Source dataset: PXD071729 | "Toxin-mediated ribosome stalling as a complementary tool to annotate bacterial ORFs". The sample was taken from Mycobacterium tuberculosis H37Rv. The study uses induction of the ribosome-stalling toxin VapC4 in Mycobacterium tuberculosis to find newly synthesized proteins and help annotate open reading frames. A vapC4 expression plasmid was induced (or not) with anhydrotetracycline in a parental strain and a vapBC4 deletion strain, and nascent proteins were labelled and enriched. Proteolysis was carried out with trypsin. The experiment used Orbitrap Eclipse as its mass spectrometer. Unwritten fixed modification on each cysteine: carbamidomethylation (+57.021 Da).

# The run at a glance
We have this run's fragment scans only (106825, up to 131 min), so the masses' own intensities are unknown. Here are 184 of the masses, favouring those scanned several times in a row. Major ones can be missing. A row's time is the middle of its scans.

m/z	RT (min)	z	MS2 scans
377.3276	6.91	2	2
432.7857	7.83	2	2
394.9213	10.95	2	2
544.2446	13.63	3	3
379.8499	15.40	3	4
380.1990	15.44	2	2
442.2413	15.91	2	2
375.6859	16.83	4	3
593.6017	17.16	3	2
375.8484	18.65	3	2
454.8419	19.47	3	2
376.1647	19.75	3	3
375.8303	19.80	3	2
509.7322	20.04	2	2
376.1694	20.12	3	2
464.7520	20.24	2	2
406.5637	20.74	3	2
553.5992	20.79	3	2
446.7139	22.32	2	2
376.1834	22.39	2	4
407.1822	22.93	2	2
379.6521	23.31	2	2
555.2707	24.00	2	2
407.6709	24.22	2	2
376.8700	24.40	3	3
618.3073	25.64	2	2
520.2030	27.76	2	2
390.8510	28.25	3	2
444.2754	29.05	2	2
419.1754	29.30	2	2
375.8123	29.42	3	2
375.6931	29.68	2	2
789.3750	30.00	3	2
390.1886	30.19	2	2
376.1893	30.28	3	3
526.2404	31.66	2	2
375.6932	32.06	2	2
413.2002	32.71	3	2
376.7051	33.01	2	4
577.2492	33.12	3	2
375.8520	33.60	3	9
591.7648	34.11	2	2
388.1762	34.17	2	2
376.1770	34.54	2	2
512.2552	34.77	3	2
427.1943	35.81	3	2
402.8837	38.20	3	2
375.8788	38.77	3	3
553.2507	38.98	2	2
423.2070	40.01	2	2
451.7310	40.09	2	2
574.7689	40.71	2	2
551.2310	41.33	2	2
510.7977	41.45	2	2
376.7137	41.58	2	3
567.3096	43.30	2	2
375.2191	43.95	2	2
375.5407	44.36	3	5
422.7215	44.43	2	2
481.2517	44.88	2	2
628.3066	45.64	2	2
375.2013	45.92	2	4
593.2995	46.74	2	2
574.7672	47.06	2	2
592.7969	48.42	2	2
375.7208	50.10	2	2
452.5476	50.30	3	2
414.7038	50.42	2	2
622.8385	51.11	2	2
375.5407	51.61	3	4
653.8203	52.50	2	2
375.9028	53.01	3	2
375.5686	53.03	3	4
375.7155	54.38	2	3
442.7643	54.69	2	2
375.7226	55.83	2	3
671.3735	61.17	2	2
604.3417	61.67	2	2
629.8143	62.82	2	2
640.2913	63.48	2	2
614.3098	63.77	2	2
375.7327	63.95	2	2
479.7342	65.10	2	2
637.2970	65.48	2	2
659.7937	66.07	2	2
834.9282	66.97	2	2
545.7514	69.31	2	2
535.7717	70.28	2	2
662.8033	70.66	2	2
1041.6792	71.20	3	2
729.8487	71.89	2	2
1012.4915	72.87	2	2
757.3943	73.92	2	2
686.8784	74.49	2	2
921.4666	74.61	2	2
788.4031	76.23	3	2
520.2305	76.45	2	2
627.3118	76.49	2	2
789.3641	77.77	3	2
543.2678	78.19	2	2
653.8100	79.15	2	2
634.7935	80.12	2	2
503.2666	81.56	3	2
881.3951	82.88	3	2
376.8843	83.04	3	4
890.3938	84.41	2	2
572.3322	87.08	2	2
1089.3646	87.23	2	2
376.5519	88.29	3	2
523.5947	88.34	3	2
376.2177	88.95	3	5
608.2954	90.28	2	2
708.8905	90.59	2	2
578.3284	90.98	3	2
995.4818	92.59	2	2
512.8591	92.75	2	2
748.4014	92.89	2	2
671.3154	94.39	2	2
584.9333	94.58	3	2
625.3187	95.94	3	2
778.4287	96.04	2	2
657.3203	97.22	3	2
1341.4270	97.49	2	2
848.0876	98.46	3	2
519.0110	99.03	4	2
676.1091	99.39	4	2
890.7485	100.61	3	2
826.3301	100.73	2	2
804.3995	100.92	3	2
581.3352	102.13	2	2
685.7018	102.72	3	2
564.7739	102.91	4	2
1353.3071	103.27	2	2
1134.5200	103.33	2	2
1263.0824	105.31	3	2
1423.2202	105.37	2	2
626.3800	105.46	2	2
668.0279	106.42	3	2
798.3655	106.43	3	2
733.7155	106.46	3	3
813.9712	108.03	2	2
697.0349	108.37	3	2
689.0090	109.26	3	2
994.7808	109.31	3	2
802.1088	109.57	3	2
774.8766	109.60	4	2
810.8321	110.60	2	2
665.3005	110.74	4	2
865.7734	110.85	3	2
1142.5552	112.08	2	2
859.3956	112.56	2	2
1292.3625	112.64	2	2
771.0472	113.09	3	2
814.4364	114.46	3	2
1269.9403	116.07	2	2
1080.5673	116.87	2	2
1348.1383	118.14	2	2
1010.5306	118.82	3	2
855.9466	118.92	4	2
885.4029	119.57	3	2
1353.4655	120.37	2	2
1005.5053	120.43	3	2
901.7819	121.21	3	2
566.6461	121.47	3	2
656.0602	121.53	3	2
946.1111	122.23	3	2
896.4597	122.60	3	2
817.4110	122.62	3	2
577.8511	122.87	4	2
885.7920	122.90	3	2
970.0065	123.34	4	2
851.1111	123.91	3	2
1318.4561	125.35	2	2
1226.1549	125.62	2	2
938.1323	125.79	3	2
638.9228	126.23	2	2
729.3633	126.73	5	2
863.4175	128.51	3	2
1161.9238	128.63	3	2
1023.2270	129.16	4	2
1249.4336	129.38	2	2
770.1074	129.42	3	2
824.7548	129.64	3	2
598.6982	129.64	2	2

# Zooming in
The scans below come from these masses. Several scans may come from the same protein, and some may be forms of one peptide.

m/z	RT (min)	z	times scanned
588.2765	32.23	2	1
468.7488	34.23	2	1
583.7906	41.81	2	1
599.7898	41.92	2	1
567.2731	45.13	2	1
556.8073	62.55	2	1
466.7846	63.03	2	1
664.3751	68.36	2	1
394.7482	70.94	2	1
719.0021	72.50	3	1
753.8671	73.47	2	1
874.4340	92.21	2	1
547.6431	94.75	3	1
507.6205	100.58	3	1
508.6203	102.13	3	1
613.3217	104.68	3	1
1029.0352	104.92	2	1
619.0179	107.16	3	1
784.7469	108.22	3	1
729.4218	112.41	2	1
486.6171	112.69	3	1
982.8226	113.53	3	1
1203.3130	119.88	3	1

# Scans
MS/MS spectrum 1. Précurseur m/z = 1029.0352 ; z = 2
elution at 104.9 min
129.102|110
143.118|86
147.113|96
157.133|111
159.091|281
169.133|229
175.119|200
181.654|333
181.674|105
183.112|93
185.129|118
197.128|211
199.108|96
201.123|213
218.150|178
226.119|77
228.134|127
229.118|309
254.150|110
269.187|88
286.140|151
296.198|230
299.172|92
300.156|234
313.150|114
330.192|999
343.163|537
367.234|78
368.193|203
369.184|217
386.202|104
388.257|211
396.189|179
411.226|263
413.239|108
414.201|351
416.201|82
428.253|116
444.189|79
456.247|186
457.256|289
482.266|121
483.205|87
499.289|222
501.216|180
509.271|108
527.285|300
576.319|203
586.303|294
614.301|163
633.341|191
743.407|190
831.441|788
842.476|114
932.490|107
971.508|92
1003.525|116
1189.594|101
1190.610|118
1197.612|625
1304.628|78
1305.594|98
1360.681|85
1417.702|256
First choice: GGIDLAILDGEATPTGGMGIAK (99%)
Fragment ions: y1+ at 147.11, y2+ at 218.15, y4+ at 388.26, y6+ at 576.32, y7+ at 633.34, y9+ at 831.44, y10+ at 932.49, y11+ at 1003.53, y13+ at 1189.59, y14+ at 1304.63, y15+ at 1417.70, b3+ at 228.13, b4+ at 343.16, b5+ at 456.25, b6+ at 527.29, y1-H2O+ at 129.10, y2-NH3+ at 201.12, b6-H2O+ at 509.27, a5+ at 428.25, a6+ at 499.29, GID internal at 286.14, DLA internal at 300.16, PTGG internal at 313.15, IDLA internal at 413.24, PTGGM internal at 444.19, PTGGMG internal at 501.22

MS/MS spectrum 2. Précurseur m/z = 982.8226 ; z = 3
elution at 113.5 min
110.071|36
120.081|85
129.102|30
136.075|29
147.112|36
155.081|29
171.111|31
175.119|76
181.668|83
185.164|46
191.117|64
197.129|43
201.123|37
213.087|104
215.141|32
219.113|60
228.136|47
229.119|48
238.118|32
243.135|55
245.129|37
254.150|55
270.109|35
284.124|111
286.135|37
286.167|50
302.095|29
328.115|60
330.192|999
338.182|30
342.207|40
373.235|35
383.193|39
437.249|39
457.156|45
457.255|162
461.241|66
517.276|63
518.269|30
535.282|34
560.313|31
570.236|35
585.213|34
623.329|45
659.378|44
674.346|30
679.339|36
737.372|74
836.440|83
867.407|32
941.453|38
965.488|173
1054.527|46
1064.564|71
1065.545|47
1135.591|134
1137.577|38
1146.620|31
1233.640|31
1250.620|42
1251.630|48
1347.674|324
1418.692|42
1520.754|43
First choice: AFIEVAGPDDEIGLTAPDAVEVNWVYR (99%)
Fragment ions: y1+ at 175.12, y2+ at 338.18, y3+ at 437.25, y4+ at 623.33, y5+ at 737.37, y6+ at 836.44, y7+ at 965.49, y8+ at 1064.56, y9+ at 1135.59, y10+ at 1250.62, y11+ at 1347.67, y11++ at 674.35, y12+ at 1418.69, b2+ at 219.11, b4+ at 461.24, b5+ at 560.31, a2+ at 191.12, VAG internal at 228.14, GPD internal at 270.11, APD internal at 284.12, PDD internal at 328.12, PDAV internal at 383.19, PDDE internal at 457.16, Imm-F at 120.08, Imm-Y at 136.08, y10+ M+1 at 1251.63

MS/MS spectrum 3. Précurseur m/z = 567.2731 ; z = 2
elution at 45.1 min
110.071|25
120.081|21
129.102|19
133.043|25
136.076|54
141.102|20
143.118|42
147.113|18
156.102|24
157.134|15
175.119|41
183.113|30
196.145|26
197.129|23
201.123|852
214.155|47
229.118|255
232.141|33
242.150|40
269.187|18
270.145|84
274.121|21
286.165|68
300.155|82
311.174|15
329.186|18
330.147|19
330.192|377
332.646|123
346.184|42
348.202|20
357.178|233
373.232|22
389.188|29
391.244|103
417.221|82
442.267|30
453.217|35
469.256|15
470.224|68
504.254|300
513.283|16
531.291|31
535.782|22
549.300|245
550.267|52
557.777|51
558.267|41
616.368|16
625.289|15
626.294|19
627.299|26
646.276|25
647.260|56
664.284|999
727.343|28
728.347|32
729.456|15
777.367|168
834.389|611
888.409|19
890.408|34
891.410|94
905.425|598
First choice: DIAGICSANGR (99%)
Fragment ions: y1+ at 175.12, y2+ at 232.14, y3+ at 346.18, y4+ at 417.22, y5+ at 504.25, y6+ at 664.28, y6++ at 332.65, y7+ at 777.37, y7++ at 389.19, y8+ at 834.39, y9+ at 905.43, y9++ at 453.22, b2+ at 229.12, b3+ at 300.16, b4+ at 357.18, y6-H2O+ at 646.28, y6-NH3+ at 647.26, y9-NH3+ at 888.41, a2+ at 201.12, precursor-H2O++ at 558.27, IAG internal at 242.15, IC internal at 274.12, Imm-C(cam) at 133.04

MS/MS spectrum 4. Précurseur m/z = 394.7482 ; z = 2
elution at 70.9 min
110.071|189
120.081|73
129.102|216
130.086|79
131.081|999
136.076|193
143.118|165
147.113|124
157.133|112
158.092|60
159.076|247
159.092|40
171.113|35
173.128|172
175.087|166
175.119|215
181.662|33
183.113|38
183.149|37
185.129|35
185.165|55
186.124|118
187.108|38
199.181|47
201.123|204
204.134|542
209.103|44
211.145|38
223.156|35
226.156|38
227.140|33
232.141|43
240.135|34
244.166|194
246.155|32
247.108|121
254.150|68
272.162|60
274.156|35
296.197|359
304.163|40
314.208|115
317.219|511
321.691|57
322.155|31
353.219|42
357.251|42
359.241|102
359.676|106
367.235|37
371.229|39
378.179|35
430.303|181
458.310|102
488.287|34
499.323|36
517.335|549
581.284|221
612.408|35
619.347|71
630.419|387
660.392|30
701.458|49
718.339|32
First choice: SALSLLGK (99%)
Fragment ions: y1+ at 147.11, y2+ at 204.13, y3+ at 317.22, y4+ at 430.30, y5+ at 517.34, y6+ at 630.42, y7+ at 701.46, b2+ at 159.08, b3+ at 272.16, y1-H2O+ at 129.10, y1-NH3+ at 130.09, y2-H2O+ at 186.12, y2-NH3+ at 187.11, y5-H2O+ at 499.32, y6-H2O+ at 612.41, b3-H2O+ at 254.15, a2+ at 131.08, a3+ at 244.17, LG-CO internal at 143.12, AL-CO internal at 157.13, LG internal at 171.11, LS-CO internal at 173.13, LS-H2O internal at 183.11, AL internal at 185.13, LS internal at 201.12, LSL-H2O internal at 296.20, LSL internal at 314.21, SLLG internal at 371.23

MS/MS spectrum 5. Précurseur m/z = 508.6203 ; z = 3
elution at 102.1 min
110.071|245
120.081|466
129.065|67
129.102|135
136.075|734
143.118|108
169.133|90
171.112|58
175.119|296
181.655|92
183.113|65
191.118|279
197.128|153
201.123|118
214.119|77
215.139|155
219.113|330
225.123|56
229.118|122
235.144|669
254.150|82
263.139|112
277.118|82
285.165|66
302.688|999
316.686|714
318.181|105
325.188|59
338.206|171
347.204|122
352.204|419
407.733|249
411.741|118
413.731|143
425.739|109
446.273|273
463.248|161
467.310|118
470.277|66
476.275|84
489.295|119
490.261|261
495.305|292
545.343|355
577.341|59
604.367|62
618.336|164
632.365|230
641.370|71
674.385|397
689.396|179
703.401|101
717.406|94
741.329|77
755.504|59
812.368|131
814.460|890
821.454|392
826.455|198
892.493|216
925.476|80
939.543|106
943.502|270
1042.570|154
First choice: AGRPLHAFEVVATR (99%)
Fragment ions: y1+ at 175.12, y3+ at 347.20, y4+ at 446.27, y5+ at 545.34, y6+ at 674.39, y7+ at 821.45, y8+ at 892.49, b2+ at 129.07, b3+ at 285.17, b5+ at 495.31, b6+ at 632.37, b6++ at 316.69, b7+ at 703.40, b7++ at 352.20, b8++ at 425.74, b9++ at 490.26, y12-H2O++ at 689.40, a5+ at 467.31, a6+ at 604.37, Imm-H at 110.07, Imm-F at 120.08

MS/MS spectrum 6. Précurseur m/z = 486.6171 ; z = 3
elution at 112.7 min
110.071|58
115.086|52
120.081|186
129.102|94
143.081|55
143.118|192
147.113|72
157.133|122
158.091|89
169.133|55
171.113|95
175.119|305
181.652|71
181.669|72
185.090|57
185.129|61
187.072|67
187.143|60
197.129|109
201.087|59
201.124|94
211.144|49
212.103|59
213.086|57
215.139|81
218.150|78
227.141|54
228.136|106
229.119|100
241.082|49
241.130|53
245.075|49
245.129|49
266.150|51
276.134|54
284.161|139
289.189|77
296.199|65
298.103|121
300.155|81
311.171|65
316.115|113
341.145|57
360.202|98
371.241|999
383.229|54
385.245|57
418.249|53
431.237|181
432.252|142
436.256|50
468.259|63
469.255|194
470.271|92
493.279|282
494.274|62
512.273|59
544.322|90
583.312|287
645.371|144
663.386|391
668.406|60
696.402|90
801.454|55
First choice: SPVVEALVGLGFAAK (99%)
Fragment ions: y1+ at 147.11, y2+ at 218.15, y3+ at 289.19, y4+ at 436.26, y5+ at 493.28, y7+ at 663.39, b2+ at 185.09, b3+ at 284.16, b4+ at 383.23, b5+ at 512.27, b6+ at 583.31, b7+ at 696.40, y1-H2O+ at 129.10, y2-NH3+ at 201.12, y4-H2O+ at 418.25, b3-H2O+ at 266.15, GLG internal at 228.14, GFA internal at 276.13, PVV internal at 296.20, VEA internal at 300.16, Imm-F at 120.08

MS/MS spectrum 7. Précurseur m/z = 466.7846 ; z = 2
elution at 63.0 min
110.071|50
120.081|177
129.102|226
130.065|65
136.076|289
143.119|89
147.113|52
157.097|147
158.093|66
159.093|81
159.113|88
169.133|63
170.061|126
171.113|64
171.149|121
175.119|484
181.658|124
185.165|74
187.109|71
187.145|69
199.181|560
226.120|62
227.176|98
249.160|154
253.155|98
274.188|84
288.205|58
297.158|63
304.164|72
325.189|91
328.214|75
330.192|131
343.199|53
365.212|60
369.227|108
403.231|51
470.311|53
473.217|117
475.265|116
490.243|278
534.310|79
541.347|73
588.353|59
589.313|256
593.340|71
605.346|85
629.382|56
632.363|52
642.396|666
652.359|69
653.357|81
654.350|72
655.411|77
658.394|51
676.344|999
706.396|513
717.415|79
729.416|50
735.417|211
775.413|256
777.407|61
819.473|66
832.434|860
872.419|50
First choice: LITAM(ox)IVR (99%)
Fragment ions: y1+ at 175.12, y2+ at 274.19, y4+ at 534.31, y5+ at 605.35, y6+ at 706.40, y7+ at 819.47, b2+ at 227.18, y1-NH3+ at 158.09, y4-CH4SO+ at 470.31, y5-CH4SO+ at 541.35, y6-CH4SO+ at 642.40, a2+ at 199.18
Likely interfering peptide: VGVSVWER, charge 2, m/z 466.25; its peaks: b2+ at 157.10, y2+ at 304.16, b4+ at 343.20, y3+ at 490.24, y4+ at 589.31, y5+ at 676.34, y6+ at 775.41, y7+ at 832.43

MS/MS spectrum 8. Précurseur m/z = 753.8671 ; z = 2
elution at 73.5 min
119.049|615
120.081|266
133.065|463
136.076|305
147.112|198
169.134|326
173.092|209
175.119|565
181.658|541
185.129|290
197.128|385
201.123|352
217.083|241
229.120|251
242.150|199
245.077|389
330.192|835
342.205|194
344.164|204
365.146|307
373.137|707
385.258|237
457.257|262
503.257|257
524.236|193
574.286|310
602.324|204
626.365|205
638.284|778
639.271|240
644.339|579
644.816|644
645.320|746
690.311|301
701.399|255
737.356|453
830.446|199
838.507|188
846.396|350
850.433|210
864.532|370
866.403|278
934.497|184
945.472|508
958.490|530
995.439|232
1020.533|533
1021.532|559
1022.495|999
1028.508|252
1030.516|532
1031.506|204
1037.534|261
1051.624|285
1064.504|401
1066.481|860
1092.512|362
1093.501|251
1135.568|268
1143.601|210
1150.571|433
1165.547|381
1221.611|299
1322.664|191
First choice: FAPVM(ox)DEVVAAADR (90%)
Fragment ions: y1+ at 175.12, y5+ at 503.26, y6+ at 602.32, y7+ at 701.40, y8+ at 830.45, y9+ at 945.47, y10+ at 1092.51, y12++ at 644.82, y3-NH3+ at 344.16, y10-CH4SO+ at 1028.51, Imm-F at 120.08, y12++ M+1 at 645.32

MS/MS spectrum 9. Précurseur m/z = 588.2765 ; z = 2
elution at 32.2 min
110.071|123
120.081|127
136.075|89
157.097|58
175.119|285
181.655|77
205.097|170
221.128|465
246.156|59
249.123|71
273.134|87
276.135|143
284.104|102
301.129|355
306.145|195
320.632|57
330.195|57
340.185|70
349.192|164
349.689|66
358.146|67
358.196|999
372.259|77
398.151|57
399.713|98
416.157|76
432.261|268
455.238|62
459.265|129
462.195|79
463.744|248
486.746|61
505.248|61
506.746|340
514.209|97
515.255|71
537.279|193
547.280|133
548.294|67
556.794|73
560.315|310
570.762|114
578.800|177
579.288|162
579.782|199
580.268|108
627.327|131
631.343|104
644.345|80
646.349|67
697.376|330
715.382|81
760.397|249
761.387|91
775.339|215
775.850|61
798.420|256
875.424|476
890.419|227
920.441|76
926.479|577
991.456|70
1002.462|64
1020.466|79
First choice: YHDNVN(deam)GSLR (98%)
Fragment ions: y1+ at 175.12, y4+ at 432.26, y5+ at 547.28, y6+ at 646.35, y7+ at 760.40, y8+ at 875.42, y9++ at 506.75, b2+ at 301.13, b3+ at 416.16, b3-H2O+ at 398.15, a2+ at 273.13, Imm-H at 110.07, Imm-Y at 136.08

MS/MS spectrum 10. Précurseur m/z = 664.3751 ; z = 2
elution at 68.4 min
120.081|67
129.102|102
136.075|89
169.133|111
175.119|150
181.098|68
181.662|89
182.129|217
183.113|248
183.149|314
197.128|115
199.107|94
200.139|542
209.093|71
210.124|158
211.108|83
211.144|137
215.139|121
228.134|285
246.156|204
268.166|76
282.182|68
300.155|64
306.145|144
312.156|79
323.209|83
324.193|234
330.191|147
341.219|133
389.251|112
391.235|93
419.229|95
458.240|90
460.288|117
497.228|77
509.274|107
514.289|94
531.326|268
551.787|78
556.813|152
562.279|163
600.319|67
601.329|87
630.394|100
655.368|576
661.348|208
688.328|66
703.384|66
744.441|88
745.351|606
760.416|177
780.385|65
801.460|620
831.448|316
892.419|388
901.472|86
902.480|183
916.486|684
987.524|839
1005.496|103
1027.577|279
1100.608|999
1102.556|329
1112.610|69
First choice: QVLADGNVAALTR (90%)
Fragment ions: y1+ at 175.12, y3+ at 389.25, y4+ at 460.29, y5+ at 531.33, y6+ at 630.39, y7+ at 744.44, y8+ at 801.46, y9+ at 916.49, y10+ at 987.52, y11+ at 1100.61, b2+ at 228.13, b3+ at 341.22, b2-H2O+ at 210.12, b2-NH3+ at 211.11, b3-H2O+ at 323.21, b3-NH3+ at 324.19, b5-H2O+ at 509.27, b8-NH3+ at 780.39, a2+ at 200.14, precursor-H2O++ at 655.37, LT-H2O internal at 197.13, LT internal at 215.14, LAD internal at 300.16

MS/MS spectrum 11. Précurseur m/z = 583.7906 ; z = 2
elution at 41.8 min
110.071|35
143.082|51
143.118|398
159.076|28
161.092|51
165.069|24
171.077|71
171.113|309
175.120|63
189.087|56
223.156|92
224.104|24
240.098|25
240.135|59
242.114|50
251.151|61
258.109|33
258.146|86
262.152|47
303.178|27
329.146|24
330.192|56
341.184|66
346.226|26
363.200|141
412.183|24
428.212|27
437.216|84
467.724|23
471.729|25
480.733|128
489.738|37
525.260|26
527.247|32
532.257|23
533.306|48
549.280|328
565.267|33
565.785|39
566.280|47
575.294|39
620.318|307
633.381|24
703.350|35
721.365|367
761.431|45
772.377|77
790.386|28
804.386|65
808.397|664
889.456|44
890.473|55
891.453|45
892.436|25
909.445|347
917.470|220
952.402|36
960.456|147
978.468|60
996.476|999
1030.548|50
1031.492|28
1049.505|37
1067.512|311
First choice: VASTSTAWTSR (90%)
Fragment ions: y1+ at 175.12, y2+ at 262.15, y3+ at 363.20, y4+ at 549.28, y5+ at 620.32, y6+ at 721.37, y7+ at 808.40, y8+ at 909.45, y9+ at 996.48, y10+ at 1067.51, b2+ at 171.11, b3+ at 258.15, b8+ at 804.39, y4-NH3+ at 532.26, y6-H2O+ at 703.35, y7-H2O+ at 790.39, y9-H2O+ at 978.47, y9-H2O++ at 489.74, y10-H2O+ at 1049.51, y10-H2O++ at 525.26, b3-H2O+ at 240.14, b4-H2O+ at 341.18, b5-H2O+ at 428.21, a2+ at 143.12, AS internal at 159.08, ST-CO internal at 161.09, ST-H2O internal at 171.08, ST internal at 189.09

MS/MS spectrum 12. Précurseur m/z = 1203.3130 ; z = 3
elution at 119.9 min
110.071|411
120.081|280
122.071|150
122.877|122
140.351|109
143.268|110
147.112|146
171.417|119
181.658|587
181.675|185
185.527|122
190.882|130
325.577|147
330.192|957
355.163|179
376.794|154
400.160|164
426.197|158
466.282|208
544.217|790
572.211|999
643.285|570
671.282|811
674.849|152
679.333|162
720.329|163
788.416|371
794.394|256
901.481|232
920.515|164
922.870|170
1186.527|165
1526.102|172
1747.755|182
First choice: none found

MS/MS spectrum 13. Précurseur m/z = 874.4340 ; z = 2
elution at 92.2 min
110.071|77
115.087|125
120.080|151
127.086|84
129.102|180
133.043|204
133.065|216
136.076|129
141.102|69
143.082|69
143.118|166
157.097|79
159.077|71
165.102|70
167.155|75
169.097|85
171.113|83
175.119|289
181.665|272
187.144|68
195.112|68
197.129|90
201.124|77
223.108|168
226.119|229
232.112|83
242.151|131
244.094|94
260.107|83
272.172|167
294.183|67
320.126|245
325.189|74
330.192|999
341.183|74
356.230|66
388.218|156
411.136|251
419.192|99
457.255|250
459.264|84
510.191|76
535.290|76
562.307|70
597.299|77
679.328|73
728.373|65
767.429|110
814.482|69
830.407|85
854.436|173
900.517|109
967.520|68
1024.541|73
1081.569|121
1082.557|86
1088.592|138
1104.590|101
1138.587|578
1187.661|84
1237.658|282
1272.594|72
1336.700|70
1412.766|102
First choice: SYCVVGGGISGLTSAYR selected as M+1 (99%)
Fragment ions: y1+ at 175.12, y5+ at 597.30, y8+ at 854.44, y9+ at 967.52, y10+ at 1024.54, y11+ at 1081.57, y12+ at 1138.59, y13+ at 1237.66, y14+ at 1336.70, y16++ at 830.41, b3+ at 411.14, b4+ at 510.19, a2+ at 223.11, Imm-C(cam) at 133.04, Imm-Y at 136.08

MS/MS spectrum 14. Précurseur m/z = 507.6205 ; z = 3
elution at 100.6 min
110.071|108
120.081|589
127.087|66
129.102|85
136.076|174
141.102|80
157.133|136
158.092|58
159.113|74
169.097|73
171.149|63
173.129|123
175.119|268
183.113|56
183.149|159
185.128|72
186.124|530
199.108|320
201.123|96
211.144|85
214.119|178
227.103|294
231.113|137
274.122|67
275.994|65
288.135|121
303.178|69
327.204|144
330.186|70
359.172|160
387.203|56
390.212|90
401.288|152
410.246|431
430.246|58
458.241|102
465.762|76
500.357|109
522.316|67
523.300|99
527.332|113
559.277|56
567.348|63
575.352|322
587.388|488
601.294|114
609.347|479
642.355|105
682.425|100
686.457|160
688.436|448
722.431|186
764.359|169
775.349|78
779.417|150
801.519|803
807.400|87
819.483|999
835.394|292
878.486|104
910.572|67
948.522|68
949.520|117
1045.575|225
First choice: LAMAALAVHDAPALR selected as M+1 (99%)
Fragment ions: y1+ at 175.12, y5+ at 527.33, y7+ at 779.42, y7++ at 390.21, y9+ at 949.52, b2+ at 185.13, b4+ at 387.20, b5+ at 458.24, b7+ at 642.36, b9+ at 878.49, y1-NH3+ at 158.09, y10-NH3+ at 1045.58, y10-NH3++ at 523.30, a2+ at 157.13, a5+ at 430.25, Imm-H at 110.07

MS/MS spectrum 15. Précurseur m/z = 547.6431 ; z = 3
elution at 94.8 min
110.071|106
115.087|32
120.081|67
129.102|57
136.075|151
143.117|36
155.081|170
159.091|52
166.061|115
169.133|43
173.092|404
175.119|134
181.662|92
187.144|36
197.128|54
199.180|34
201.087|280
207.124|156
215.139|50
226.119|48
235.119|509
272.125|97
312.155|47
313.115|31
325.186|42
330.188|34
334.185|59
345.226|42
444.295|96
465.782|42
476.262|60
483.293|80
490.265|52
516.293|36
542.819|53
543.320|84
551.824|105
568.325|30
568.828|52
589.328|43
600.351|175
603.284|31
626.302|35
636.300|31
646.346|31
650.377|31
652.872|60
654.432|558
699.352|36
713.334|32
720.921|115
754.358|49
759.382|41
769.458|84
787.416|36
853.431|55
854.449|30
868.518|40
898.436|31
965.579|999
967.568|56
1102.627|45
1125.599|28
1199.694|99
First choice: AEAAVPHPVDPIVLGR (99%)
Fragment ions: y1+ at 175.12, y3+ at 345.23, y4+ at 444.30, y6+ at 654.43, y7+ at 769.46, y8+ at 868.52, y9+ at 965.58, y9++ at 483.29, y10++ at 551.82, y11+ at 1199.69, y11++ at 600.35, y14++ at 720.92, b2+ at 201.09, b3+ at 272.13, y10-H2O++ at 542.82, b9-H2O+ at 854.45, a2+ at 173.09, VP-CO internal at 169.13, VP internal at 197.13, PH-CO internal at 207.12, PH internal at 235.12, PVD internal at 312.16, Imm-H at 110.07

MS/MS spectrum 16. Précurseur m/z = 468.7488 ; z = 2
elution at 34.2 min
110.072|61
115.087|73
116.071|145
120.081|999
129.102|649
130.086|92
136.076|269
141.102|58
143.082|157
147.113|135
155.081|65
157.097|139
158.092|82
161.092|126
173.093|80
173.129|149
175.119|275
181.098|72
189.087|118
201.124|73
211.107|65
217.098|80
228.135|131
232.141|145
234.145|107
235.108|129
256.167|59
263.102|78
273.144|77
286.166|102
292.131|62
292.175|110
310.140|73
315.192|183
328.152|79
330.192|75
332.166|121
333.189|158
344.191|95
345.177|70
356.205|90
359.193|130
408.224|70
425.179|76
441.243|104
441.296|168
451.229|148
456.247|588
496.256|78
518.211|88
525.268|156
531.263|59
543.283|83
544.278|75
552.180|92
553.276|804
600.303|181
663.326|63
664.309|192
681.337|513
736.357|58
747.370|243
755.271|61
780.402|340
First choice: GVVQGYSAR (99%)
Fragment ions: y1+ at 175.12, y3+ at 333.19, y4+ at 496.26, y5+ at 553.28, y6+ at 681.34, y7+ at 780.40, b2+ at 157.10, b3+ at 256.17, b5+ at 441.24, y1-NH3+ at 158.09, y6-H2O+ at 663.33, y6-NH3+ at 664.31, y6-H2O++ at 332.17, a2+ at 129.10, Imm-Y at 136.08
Likely interfering peptide: STFGSPPDK, charge 2, m/z 468.23; its peaks: y1+ at 147.11, b2+ at 189.09, y3+ at 359.19, y4+ at 456.25, y5+ at 543.28, y6+ at 600.30, y7+ at 747.37

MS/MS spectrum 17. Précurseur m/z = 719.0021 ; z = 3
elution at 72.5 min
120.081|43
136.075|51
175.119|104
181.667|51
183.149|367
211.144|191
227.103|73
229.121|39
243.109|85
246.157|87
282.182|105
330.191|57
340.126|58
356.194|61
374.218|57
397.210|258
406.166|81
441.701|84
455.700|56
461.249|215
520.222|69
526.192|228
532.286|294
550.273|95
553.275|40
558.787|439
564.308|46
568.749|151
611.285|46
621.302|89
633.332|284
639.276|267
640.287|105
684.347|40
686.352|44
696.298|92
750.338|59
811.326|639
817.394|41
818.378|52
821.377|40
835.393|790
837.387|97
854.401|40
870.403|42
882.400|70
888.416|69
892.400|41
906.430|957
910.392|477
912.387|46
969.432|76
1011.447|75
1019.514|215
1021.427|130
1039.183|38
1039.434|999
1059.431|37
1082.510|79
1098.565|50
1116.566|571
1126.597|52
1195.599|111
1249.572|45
First choice: SDHGEIGDVEPLADSTASQAR (99%)
Fragment ions: y1+ at 175.12, y2+ at 246.16, y3+ at 374.22, y4+ at 461.25, y5+ at 532.29, y6+ at 633.33, y8+ at 835.39, y9+ at 906.43, y10+ at 1019.51, y11+ at 1116.57, y11++ at 558.79, b3+ at 340.13, b5+ at 526.19, b6+ at 639.28, b7+ at 696.30, b8+ at 811.33, b8++ at 406.17, b9+ at 910.39, b9++ at 455.70, b10+ at 1039.43, b10++ at 520.22, b11++ at 568.75, b12+ at 1249.57, y9-H2O+ at 888.42, y11-H2O+ at 1098.57, y11-NH3++ at 550.27, b10-H2O+ at 1021.43, b18-H2O++ at 882.40, a10+ at 1011.45, PL-CO internal at 183.15, PL internal at 211.14, EP internal at 227.10, VE internal at 229.12, PLA internal at 282.18, PLAD internal at 397.21
Likely interfering peptide: NQLLDDVSGGYTR, charge 2, m/z 719.35; its peaks: b2+ at 243.11, b3+ at 356.19, y5+ at 553.28, y8+ at 854.40, y9+ at 969.43, y10+ at 1082.51, y11+ at 1195.60

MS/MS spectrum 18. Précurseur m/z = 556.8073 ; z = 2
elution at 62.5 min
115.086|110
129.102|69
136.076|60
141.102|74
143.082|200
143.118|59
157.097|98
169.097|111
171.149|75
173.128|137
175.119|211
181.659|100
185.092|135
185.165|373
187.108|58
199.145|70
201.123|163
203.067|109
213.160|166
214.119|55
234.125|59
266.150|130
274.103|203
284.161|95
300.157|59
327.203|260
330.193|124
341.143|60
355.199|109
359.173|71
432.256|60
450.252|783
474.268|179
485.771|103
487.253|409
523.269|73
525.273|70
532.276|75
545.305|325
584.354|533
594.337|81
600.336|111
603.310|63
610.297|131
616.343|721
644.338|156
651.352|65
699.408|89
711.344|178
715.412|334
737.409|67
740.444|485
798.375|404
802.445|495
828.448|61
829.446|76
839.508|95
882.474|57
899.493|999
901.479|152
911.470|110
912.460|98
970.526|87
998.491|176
First choice: AAAPSVAAALDR (99%)
Fragment ions: y1+ at 175.12, y4+ at 474.27, y5+ at 545.31, y6+ at 616.34, y7+ at 715.41, y8+ at 802.45, y9+ at 899.49, y9++ at 450.25, y10+ at 970.53, y10++ at 485.77, b2+ at 143.08, b3+ at 214.12, y9-NH3+ at 882.47, a2+ at 115.09, AP-CO internal at 141.10, PS-CO internal at 157.10, AP internal at 169.10, PS internal at 185.09, SV internal at 187.11, PSV-H2O internal at 266.15, PSV internal at 284.16, ALD internal at 300.16, AAAL internal at 327.20, APSV internal at 355.20
Likely interfering peptide: ISISTSGGSFR, charge 2, m/z 556.29; its peaks: b2+ at 201.12, y6+ at 610.30, y7+ at 711.34, y8+ at 798.38, y10+ at 998.49

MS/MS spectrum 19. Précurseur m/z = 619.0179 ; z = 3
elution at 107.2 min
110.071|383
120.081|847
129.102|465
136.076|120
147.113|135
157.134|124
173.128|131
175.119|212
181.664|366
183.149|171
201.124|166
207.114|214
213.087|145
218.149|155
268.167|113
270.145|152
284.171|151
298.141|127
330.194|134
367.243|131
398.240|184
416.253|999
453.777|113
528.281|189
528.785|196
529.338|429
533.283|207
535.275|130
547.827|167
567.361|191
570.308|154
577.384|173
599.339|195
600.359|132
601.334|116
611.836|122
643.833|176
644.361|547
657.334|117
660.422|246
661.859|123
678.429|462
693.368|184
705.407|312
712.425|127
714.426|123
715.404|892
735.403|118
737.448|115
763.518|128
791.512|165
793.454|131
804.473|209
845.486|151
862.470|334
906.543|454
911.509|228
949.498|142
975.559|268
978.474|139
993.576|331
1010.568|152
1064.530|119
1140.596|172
First choice: LPRPLTLDSFADLPTAK (99%)
Fragment ions: y1+ at 147.11, y2+ at 218.15, y4+ at 416.25, y5+ at 529.34, y6+ at 644.36, y7+ at 715.40, y8+ at 862.47, y9+ at 949.50, y10+ at 1064.53, b3+ at 367.24, b5+ at 577.38, b6+ at 678.43, b7+ at 791.51, b8+ at 906.54, b8++ at 453.78, b9+ at 993.58, y1-H2O+ at 129.10, y2-NH3+ at 201.12, y4-H2O+ at 398.24, b3-H2O++ at 175.12, b6-H2O+ at 660.42, b9-H2O+ at 975.56, a2+ at 183.15, a7+ at 763.52, PTA internal at 270.15, Imm-F at 120.08

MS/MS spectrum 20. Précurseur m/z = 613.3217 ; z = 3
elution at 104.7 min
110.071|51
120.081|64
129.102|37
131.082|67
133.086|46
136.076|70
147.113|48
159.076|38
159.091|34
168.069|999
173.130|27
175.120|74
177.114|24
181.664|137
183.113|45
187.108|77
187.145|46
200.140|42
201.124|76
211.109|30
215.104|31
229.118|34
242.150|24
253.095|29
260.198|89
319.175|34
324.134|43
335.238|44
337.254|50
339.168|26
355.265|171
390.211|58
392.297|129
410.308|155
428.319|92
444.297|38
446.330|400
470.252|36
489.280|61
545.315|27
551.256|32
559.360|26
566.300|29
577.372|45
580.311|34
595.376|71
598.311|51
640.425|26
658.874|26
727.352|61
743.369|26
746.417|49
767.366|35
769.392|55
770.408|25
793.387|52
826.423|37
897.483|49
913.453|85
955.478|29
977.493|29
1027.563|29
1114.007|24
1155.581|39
First choice: QVGAEVVSLWHADADLK (90%)
Fragment ions: y1+ at 147.11, y2+ at 260.20, y7+ at 769.39, y8+ at 955.48, y10+ at 1155.58, b8+ at 770.41, y1-H2O+ at 129.10, b2-NH3+ at 211.11, b4-NH3+ at 339.17, b6-H2O+ at 566.30, a2+ at 200.14, Imm-H at 110.07, Imm-W at 159.09
Likely interfering peptide: SATFAVHAPFAYGTLSVEQGTHR, charge 4, m/z 612.56; its peaks: b2+ at 159.08, y1+ at 175.12, y4+ at 470.25, y5+ at 598.31, y6+ at 727.35, y7+ at 826.42, y8+ at 913.45

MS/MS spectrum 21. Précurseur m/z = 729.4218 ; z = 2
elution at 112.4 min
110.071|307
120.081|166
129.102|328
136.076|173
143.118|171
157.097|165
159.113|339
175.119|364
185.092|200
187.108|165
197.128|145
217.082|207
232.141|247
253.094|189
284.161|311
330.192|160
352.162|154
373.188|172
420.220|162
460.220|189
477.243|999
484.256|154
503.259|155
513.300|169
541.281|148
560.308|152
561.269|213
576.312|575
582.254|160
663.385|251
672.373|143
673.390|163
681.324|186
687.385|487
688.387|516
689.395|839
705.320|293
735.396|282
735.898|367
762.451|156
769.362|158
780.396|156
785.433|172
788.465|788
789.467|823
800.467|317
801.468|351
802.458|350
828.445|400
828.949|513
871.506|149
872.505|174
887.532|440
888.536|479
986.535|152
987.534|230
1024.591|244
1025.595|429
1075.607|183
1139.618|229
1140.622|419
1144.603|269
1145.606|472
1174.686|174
Same neutral mass as scan 6, at another charge and at about the same time. Shared peaks include that scan's b2+, b3+ and y7+.
First choice: SPVVEALVGLGFAAK (90%)
Fragment ions: y7+ at 663.39, y8+ at 762.45, y11+ at 1075.61, y12+ at 1174.69, b2+ at 185.09, b3+ at 284.16, y1-H2O+ at 129.10, a2+ at 157.10, Imm-F at 120.08

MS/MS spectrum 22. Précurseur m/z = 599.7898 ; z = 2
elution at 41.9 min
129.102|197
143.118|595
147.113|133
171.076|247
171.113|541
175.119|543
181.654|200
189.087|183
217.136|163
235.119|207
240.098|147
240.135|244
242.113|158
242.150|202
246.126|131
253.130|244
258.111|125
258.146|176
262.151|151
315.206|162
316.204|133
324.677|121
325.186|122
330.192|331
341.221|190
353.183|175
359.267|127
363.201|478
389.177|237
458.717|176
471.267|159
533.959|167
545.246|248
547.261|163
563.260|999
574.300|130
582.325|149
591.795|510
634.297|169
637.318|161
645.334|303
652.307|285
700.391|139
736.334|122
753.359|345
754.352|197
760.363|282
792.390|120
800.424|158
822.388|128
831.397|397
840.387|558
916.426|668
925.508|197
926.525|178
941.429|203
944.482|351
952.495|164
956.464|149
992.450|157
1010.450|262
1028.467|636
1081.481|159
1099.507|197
Compared with scan 11, this peptide measures about 32.00 Da heavier. Shared peaks include that scan's b2+, b3+, y1+, y2+ and y3+. Shifted by that mass: scan 11's y5+ to 652.31, y6+ to 753.36, y7+ to 840.39, y8+ to 941.43, y9+ to 1028.47.
First choice: VASTSTAW(diox)TSR (90%)
Fragment ions: y1+ at 175.12, y2+ at 262.15, y3+ at 363.20, y5+ at 652.31, y6+ at 753.36, y7+ at 840.39, y8+ at 941.43, y9+ at 1028.47, y10+ at 1099.51, b2+ at 171.11, b3+ at 258.15, y4-H2O+ at 563.26, y5-H2O+ at 634.30, y6-NH3+ at 736.33, y7-H2O+ at 822.39, y9-H2O+ at 1010.45, y10-H2O+ at 1081.48, b3-H2O+ at 240.14, a2+ at 143.12, ST-H2O internal at 171.08, ST internal at 189.09

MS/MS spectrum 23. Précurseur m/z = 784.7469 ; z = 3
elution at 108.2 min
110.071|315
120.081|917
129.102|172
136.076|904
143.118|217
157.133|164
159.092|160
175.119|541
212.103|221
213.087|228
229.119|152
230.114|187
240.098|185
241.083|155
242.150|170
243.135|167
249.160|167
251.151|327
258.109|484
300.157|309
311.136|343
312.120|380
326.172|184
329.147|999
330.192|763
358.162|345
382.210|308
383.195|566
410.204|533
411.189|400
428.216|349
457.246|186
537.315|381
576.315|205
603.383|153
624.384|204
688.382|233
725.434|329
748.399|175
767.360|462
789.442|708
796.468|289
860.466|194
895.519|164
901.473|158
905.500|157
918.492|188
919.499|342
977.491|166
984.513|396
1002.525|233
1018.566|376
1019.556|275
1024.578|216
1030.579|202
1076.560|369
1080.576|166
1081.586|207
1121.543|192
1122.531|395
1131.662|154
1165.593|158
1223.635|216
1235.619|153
First choice: LHPDLPDLTYVEVATGPM(ox)VIR (90%)
Fragment ions: y1+ at 175.12, y6+ at 688.38, y8+ at 860.47, b2+ at 251.15, b5+ at 576.32, b8+ at 901.47, b9+ at 1002.53, b10+ at 1165.59, y6-CH4SO+ at 624.38, y7-CH4SO+ at 725.43, y8-CH4SO+ at 796.47, y10-CH4SO+ at 1024.58, b3-H2O+ at 330.19, b9-H2O+ at 984.51, ATG-H2O internal at 212.10, ATG internal at 230.11, EVA internal at 300.16, PDL internal at 326.17, PM(ox)VI internal at 457.25, Imm-H at 110.07, Imm-Y at 136.08

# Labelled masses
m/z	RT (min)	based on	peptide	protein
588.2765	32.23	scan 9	YHDNVN(deam)GSLR	purQ
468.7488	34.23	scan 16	GVVQGYSAR	lrpA
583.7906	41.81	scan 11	VASTSTAWTSR	purQ
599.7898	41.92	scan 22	VASTSTAW(diox)TSR	purQ
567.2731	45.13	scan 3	DIAGICSANGR	purQ
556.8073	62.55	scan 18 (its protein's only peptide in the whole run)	AAAPSVAAALDR	cgoX (rests on one peptide)
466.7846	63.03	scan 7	LITAM(ox)IVR	ruvA
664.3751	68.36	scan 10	QVLADGNVAALTR	ruvA
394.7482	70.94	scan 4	SALSLLGK	ruvA
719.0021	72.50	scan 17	SDHGEIGDVEPLADSTASQAR	Uncharacterized protein (I6YC91)
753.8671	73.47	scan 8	FAPVM(ox)DEVVAAADR	purQ
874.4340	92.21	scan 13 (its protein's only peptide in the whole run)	SYCVVGGGISGLTSAYR selected as M+1	cgoX (rests on one peptide)
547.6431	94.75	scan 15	AEAAVPHPVDPIVLGR	Rv3143
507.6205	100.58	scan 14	LAMAALAVHDAPALR selected as M+1	ruvA
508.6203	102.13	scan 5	AGRPLHAFEVVATR	Rv2895c
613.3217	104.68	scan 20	QVGAEVVSLWHADADLK	purQ
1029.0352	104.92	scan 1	GGIDLAILDGEATPTGGMGIAK	Rv3143
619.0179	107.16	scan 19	LPRPLTLDSFADLPTAK	Rv2895c
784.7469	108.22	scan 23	LHPDLPDLTYVEVATGPM(ox)VIR	Rv3143
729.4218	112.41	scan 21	SPVVEALVGLGFAAK	ruvA
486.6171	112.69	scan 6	SPVVEALVGLGFAAK	ruvA
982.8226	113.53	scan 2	AFIEVAGPDDEIGLTAPDAVEVNWVYR	Rv2895c
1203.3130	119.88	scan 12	no label	-

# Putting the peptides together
- Scans 1, 15 and 23: 3 peptides of Uncharacterized response regulatory protein Rv3143 (Rv3143, P9WGL7). These scans cover residues 31-51, 56-77 and 107-122 of its 133 residues.
- Scans 2, 5 and 19: 3 peptides of Uncharacterized protein Rv2895c (Rv2895c, P9WL31). These scans cover residues 2-15, 58-74 and 164-190 of its 283 residues.
- Scans 3, 8, 9, 11, 20 and 22: 5 peptides of Phosphoribosylformylglycinamidine synthase subunit PurQ (purQ, P9WHL5). These scans cover residues 25-41, 66-79, 120-130 and 168-188 of its 224 residues.
- Scans 4, 6, 7, 10, 14 and 21: 5 peptides of Holliday junction branch migration complex subunit RuvA (ruvA, P9WGW3). These scans cover residues 46-53, 84-111, 149-163 and 187-194 of its 196 residues.
- Scans 13 and 18: 2 peptides of Coproporphyrinogen III oxidase (cgoX, P9WMP1). These scans cover residues 5-21 and 182-193 of its 452 residues.